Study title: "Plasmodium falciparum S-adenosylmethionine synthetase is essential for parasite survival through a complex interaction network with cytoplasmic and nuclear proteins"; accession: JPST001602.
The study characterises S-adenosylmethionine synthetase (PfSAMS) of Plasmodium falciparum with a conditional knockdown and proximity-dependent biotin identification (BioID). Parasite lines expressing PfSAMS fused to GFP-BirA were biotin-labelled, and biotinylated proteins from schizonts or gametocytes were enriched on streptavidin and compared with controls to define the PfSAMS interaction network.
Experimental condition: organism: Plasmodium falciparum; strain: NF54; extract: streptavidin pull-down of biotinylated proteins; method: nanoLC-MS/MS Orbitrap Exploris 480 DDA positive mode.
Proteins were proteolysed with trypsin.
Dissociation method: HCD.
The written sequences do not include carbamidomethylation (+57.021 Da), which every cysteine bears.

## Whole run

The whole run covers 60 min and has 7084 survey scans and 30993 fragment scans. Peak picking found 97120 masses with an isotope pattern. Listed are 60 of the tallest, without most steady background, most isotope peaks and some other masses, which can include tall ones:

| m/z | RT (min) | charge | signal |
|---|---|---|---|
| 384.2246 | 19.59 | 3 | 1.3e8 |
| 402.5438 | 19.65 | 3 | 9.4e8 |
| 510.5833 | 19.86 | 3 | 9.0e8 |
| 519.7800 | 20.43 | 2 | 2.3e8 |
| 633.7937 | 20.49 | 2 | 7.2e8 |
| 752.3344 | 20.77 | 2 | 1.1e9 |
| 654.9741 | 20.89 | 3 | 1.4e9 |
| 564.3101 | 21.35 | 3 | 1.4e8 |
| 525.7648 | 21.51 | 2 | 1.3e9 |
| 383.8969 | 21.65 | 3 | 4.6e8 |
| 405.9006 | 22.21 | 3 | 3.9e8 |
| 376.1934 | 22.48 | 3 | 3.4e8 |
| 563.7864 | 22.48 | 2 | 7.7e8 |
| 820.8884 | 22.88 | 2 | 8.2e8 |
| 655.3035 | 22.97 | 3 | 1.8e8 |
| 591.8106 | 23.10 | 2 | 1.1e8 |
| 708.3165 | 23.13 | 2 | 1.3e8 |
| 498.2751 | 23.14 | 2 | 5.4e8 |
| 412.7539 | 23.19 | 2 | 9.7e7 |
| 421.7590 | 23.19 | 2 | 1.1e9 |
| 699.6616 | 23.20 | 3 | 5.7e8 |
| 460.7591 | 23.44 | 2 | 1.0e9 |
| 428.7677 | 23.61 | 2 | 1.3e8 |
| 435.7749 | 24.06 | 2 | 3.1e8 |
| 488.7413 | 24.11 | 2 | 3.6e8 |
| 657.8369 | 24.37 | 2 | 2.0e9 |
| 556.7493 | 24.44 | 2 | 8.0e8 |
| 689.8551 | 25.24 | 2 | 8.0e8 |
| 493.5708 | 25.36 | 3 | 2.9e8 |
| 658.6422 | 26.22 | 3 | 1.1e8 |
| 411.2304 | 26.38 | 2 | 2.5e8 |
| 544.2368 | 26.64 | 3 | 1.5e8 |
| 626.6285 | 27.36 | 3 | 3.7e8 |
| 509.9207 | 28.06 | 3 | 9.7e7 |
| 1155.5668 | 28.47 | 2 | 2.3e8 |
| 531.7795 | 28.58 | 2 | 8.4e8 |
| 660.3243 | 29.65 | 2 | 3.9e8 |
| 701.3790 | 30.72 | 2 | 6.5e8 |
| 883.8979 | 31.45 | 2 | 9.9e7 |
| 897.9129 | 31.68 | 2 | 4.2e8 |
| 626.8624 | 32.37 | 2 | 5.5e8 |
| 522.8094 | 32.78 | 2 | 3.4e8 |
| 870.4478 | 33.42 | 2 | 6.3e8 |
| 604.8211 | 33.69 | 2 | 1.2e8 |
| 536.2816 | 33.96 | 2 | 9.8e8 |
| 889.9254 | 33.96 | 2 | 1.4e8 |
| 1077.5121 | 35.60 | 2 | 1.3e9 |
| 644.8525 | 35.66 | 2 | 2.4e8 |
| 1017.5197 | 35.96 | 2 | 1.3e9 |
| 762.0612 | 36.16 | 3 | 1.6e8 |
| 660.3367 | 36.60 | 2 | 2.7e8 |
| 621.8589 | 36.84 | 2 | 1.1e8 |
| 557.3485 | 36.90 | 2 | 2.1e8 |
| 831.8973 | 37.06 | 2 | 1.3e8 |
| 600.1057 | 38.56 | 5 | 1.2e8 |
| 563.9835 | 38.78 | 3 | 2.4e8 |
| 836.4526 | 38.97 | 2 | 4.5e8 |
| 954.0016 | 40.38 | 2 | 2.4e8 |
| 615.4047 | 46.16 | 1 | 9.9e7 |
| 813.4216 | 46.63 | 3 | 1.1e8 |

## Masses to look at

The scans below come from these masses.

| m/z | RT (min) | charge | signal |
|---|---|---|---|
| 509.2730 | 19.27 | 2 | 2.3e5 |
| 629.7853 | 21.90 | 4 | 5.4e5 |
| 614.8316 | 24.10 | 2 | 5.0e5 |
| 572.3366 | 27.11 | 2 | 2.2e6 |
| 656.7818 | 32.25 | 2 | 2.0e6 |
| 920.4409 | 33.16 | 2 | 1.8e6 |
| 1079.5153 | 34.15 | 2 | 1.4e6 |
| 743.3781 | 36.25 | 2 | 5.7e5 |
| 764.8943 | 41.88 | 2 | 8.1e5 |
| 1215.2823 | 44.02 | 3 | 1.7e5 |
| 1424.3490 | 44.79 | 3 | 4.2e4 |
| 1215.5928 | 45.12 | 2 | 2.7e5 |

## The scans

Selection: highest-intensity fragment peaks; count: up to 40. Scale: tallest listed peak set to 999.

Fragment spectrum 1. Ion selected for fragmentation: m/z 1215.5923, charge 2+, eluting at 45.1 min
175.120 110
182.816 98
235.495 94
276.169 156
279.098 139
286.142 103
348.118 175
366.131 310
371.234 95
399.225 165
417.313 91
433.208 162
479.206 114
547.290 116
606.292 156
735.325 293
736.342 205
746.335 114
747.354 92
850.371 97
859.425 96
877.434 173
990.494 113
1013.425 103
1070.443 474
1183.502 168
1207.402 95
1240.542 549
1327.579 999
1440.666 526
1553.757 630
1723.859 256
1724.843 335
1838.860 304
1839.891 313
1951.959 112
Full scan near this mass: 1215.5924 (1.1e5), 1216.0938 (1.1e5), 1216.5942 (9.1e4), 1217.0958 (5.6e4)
Interpreted peaks: 175.120 y1, 276.169 y2, 606.292 y5, 735.325 y6, 1013.425 y8, 1070.443 y9, 1183.502 y10, 1240.542 y11, 1327.579 y12, 1440.666 y13, 1553.757 y14, 1723.859 y16, 1838.860 y17, 1951.959 y18, 279.098 b2, 366.131 b3, 479.206 b4, 877.434 b8, 348.118 b3-18, 746.335 b7-18, 859.425 b8-18, 286.142 internal-IDG, 399.225 internal-IIDG
Rank 1: YDSIIDGILLSGLGYDESNETR
Reliability: near certain

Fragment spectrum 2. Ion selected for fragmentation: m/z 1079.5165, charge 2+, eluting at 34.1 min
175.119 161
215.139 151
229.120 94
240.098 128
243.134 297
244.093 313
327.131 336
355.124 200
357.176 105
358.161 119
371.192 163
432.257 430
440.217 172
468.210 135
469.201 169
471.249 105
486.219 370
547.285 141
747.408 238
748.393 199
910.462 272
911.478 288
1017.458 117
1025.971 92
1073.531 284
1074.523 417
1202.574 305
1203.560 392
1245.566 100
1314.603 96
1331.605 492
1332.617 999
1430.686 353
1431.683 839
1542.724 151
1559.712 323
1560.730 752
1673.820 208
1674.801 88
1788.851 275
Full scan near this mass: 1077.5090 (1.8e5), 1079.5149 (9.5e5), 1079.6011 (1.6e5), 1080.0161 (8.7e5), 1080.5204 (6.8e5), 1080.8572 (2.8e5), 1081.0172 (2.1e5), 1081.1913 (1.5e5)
Interpreted peaks: 175.119 y1, 432.257 y4, 547.285 y5, 747.408 y7, 910.462 y8, 1073.531 y9, 1202.574 y10, 1331.605 y11, 1430.686 y12, 1559.712 y13, 243.134 b2, 371.192 b3, 486.219 b4, 1314.603 y11-17, 468.210 b4-18, 469.201 b4-17, 215.139 a2, 229.120 internal-DL, 244.093 internal-QD, 357.176 internal-QDL, 358.161 internal-DLE, 471.249 internal-LEVE
Rank 1: LEQDLEVEEYYSLDSGLR
Reliability: near certain

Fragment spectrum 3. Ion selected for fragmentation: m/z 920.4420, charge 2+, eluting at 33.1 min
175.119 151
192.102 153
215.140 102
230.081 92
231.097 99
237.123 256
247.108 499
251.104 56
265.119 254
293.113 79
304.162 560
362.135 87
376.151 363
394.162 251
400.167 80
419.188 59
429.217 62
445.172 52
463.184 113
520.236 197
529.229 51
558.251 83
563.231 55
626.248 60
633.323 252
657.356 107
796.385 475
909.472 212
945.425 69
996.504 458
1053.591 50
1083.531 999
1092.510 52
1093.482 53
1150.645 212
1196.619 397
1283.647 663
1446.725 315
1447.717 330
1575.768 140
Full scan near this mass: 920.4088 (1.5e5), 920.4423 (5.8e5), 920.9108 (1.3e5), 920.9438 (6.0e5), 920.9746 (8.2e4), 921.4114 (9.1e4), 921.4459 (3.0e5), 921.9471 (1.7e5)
Interpreted peaks: 175.119 y1, 304.162 y2, 419.188 y3, 520.236 y4, 633.323 y5, 796.385 y6, 909.472 y7, 996.504 y8, 1083.531 y9, 1196.619 y10, 1283.647 y11, 1446.725 y12, 1575.768 y13, 265.119 b2, 394.162 b3, 247.108 b2-18, 376.151 b3-18, 626.248 b5-18, 237.123 a2, 215.140 internal-IT, 231.097 internal-TE, 251.104 internal-YS, 293.113 internal-EY, 1447.717 y12 M+1
Rank 1: YTEYSLSSLYITDER
Reliability: near certain

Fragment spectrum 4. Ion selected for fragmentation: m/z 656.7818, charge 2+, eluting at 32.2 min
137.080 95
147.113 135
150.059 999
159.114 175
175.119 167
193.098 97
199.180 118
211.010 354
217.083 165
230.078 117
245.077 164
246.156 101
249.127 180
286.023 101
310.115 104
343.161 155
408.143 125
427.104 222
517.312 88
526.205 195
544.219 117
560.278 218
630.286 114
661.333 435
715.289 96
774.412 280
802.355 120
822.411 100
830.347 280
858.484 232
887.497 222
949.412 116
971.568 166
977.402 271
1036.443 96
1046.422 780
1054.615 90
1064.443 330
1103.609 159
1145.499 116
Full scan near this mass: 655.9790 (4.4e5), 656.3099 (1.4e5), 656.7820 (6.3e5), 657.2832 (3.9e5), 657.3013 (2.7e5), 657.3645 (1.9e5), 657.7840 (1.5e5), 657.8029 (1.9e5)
Interpreted peaks: 150.059 y1, 249.127 y2, 245.077 b2, 408.143 b3, 830.347 b7, 977.402 b8, 1064.443 b9, 1046.422 b9-18, 1145.499 b10-18, 217.083 a2, 949.412 a8, 1036.443 a9, 310.115 internal-HGD
Rank 1: DEYLHGDFSVM
Reliability: near certain

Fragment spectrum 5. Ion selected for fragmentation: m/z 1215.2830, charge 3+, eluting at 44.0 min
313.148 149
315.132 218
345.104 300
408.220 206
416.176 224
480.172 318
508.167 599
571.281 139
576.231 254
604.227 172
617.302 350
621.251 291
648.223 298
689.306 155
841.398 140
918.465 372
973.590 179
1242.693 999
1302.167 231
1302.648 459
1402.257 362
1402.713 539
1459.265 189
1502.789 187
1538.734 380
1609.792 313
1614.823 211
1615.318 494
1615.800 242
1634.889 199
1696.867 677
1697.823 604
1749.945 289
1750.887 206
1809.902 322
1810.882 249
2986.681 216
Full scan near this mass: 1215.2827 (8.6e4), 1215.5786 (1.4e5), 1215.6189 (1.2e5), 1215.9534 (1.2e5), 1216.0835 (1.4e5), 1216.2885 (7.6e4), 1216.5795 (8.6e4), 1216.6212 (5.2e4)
Interpreted peaks: 973.590 y9, 1242.693 y12, 1634.889 y15, 1749.945 y16, 1302.167 y23(2+), 1614.823 y29(2+), 315.132 b3, 416.176 b4, 841.398 b8, 313.148 internal-PQS, 1615.318 y29(2+) M+1
Rank 1: QGETPQSISIYAYDDLIDYTKPGDTVELTGILK
Reliability: very likely

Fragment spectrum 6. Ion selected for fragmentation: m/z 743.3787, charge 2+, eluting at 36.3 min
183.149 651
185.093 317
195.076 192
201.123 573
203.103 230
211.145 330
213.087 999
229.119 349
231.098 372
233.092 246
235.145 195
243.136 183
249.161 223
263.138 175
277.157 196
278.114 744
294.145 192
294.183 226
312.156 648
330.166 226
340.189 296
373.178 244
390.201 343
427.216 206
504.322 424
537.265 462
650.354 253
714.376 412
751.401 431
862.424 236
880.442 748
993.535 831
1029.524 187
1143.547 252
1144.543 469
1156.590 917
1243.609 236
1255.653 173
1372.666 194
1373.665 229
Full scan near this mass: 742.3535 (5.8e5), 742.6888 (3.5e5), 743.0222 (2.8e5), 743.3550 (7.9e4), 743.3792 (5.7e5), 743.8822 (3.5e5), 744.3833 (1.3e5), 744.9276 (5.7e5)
Interpreted peaks: 390.201 y3, 537.265 y4, 650.354 y5, 751.401 y6, 880.442 y7, 993.535 y8, 1156.590 y9, 1255.653 y10, 231.098 b2, 330.166 b3, 373.178 y3-17, 862.424 y7-18, 213.087 b2-18, 312.156 b3-18, 203.103 a2, 201.123 internal-TV, 235.145 internal-VY-28, 243.136 internal-LE, 249.161 internal-YL-28, 263.138 internal-VY, 277.157 internal-YL
Rank 1: ETVYLETLFNEK
Reliability: near certain

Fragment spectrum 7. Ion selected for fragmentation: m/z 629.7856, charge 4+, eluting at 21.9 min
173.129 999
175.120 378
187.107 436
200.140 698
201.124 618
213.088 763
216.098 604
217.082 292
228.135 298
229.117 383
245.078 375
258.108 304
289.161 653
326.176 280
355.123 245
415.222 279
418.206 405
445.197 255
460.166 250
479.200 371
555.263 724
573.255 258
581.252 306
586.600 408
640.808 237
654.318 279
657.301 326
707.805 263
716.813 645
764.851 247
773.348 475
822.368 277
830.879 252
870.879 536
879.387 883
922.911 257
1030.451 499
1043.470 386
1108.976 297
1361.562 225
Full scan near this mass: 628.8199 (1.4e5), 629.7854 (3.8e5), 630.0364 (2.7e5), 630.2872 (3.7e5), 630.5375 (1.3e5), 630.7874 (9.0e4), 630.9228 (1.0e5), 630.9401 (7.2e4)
Interpreted peaks: -
Rank 1: no confident match

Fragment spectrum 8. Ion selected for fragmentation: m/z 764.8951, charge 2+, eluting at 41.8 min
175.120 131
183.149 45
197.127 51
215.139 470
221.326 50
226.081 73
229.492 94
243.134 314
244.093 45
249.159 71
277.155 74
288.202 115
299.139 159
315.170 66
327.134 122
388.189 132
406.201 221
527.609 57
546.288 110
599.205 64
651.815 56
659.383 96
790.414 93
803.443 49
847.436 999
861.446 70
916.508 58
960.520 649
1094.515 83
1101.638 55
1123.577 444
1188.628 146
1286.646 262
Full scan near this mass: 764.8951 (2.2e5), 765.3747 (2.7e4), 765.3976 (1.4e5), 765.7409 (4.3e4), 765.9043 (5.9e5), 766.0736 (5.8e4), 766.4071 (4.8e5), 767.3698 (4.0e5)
Interpreted peaks: 175.120 y1, 288.202 y2, 546.288 y4, 790.414 y6, 847.436 y7, 960.520 y8, 1123.577 y9, 1286.646 y10, 243.134 b2, 406.201 b3, 388.189 b3-18, 1094.515 b9-18, 215.139 a2, 249.159 internal-LY-28, 277.155 internal-LY, 299.139 internal-YY-28, 327.134 internal-YY
Rank 1: ELYYLGMIEELR
Reliability: near certain

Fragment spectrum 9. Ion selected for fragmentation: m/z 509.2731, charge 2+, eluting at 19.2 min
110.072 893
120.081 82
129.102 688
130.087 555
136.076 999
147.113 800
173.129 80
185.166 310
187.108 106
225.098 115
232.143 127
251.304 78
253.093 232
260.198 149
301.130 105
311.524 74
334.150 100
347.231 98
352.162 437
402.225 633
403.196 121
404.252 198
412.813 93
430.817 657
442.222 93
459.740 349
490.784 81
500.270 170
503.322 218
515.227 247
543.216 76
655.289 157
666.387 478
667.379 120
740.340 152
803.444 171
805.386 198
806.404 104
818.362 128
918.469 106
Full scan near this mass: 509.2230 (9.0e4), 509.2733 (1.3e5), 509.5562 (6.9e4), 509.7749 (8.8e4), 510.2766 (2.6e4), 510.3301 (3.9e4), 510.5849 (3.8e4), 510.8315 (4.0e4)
Interpreted peaks: -
Rank 1: unknown

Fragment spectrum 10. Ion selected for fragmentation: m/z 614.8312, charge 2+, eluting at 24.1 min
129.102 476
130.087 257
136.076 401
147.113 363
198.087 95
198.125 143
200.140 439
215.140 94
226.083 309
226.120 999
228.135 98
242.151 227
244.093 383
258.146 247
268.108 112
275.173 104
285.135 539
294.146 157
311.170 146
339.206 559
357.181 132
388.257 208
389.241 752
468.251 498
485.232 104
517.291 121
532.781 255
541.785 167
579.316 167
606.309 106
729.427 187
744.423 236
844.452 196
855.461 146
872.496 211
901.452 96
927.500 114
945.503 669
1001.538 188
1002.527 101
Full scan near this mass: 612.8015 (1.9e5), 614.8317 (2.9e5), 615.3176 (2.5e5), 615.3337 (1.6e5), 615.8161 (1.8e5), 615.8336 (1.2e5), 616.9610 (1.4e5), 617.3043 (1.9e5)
Interpreted peaks: 147.113 y1, 275.173 y2, 388.257 y3, 744.423 y6, 872.496 y7, 244.093 b2, 357.181 b3, 485.232 b4, 129.102 y1-18, 130.087 y1-17, 258.146 y2-17, 855.461 y7-17, 226.083 b2-18, 606.309 precursor-17(2+)
Rank 1: ENIQNEILQK
Reliability: very likely

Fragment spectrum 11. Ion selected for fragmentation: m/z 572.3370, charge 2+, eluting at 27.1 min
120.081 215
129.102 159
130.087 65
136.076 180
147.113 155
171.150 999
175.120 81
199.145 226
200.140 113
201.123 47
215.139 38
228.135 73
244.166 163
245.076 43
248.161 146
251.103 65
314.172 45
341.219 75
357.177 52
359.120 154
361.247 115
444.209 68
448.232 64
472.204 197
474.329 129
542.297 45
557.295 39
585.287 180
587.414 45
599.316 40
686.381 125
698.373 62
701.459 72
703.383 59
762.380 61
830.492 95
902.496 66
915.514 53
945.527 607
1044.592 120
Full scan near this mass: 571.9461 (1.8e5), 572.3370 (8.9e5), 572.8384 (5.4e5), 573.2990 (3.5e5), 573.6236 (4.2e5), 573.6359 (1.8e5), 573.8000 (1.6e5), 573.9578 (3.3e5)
Interpreted peaks: 147.113 y1, 248.161 y2, 361.247 y3, 474.329 y4, 587.414 y5, 701.459 y6, 830.492 y7, 945.527 y8, 1044.592 y9, 199.145 b2, 314.172 b3, 129.102 y1-18, 130.087 y1-17, 171.150 a2, 200.140 internal-NI-28, 215.139 internal-IT, 228.135 internal-NI, 245.076 internal-DE, 341.219 internal-NIL, 357.177 internal-ENI, 359.120 internal-DEN, 472.204 internal-DENI
Rank 1: VVDENILITK
Reliability: near certain

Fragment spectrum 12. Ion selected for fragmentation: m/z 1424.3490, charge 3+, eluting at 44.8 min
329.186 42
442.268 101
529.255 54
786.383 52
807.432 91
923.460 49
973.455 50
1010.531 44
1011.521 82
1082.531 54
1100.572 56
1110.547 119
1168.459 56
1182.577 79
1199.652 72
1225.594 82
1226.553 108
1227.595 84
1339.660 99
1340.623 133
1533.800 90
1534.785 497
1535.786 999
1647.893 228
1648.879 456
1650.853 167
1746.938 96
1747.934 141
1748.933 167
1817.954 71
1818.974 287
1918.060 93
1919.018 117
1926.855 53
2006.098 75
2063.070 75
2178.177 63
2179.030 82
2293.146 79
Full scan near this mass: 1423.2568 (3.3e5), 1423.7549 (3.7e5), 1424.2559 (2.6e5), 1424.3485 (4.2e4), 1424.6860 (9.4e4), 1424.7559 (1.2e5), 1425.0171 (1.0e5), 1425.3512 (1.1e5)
Interpreted peaks: -
Rank 1: no confident match

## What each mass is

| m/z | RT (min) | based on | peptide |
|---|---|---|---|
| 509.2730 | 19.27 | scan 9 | not assigned |
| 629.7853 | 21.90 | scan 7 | not assigned |
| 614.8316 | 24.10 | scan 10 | ENIQNEILQK |
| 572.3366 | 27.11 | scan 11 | VVDENILITK |
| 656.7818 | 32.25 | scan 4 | DEYLHGDFSVM |
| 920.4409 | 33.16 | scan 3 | YTEYSLSSLYITDER |
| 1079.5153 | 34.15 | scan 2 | LEQDLEVEEYYSLDSGLR |
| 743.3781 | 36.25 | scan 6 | ETVYLETLFNEK |
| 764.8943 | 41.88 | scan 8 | ELYYLGMIEELR |
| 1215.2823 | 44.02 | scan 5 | QGETPQSISIYAYDDLIDYTKPGDTVELTGILK |
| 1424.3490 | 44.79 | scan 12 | not assigned |
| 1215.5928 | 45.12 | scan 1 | YDSIIDGILLSGLGYDESNETR |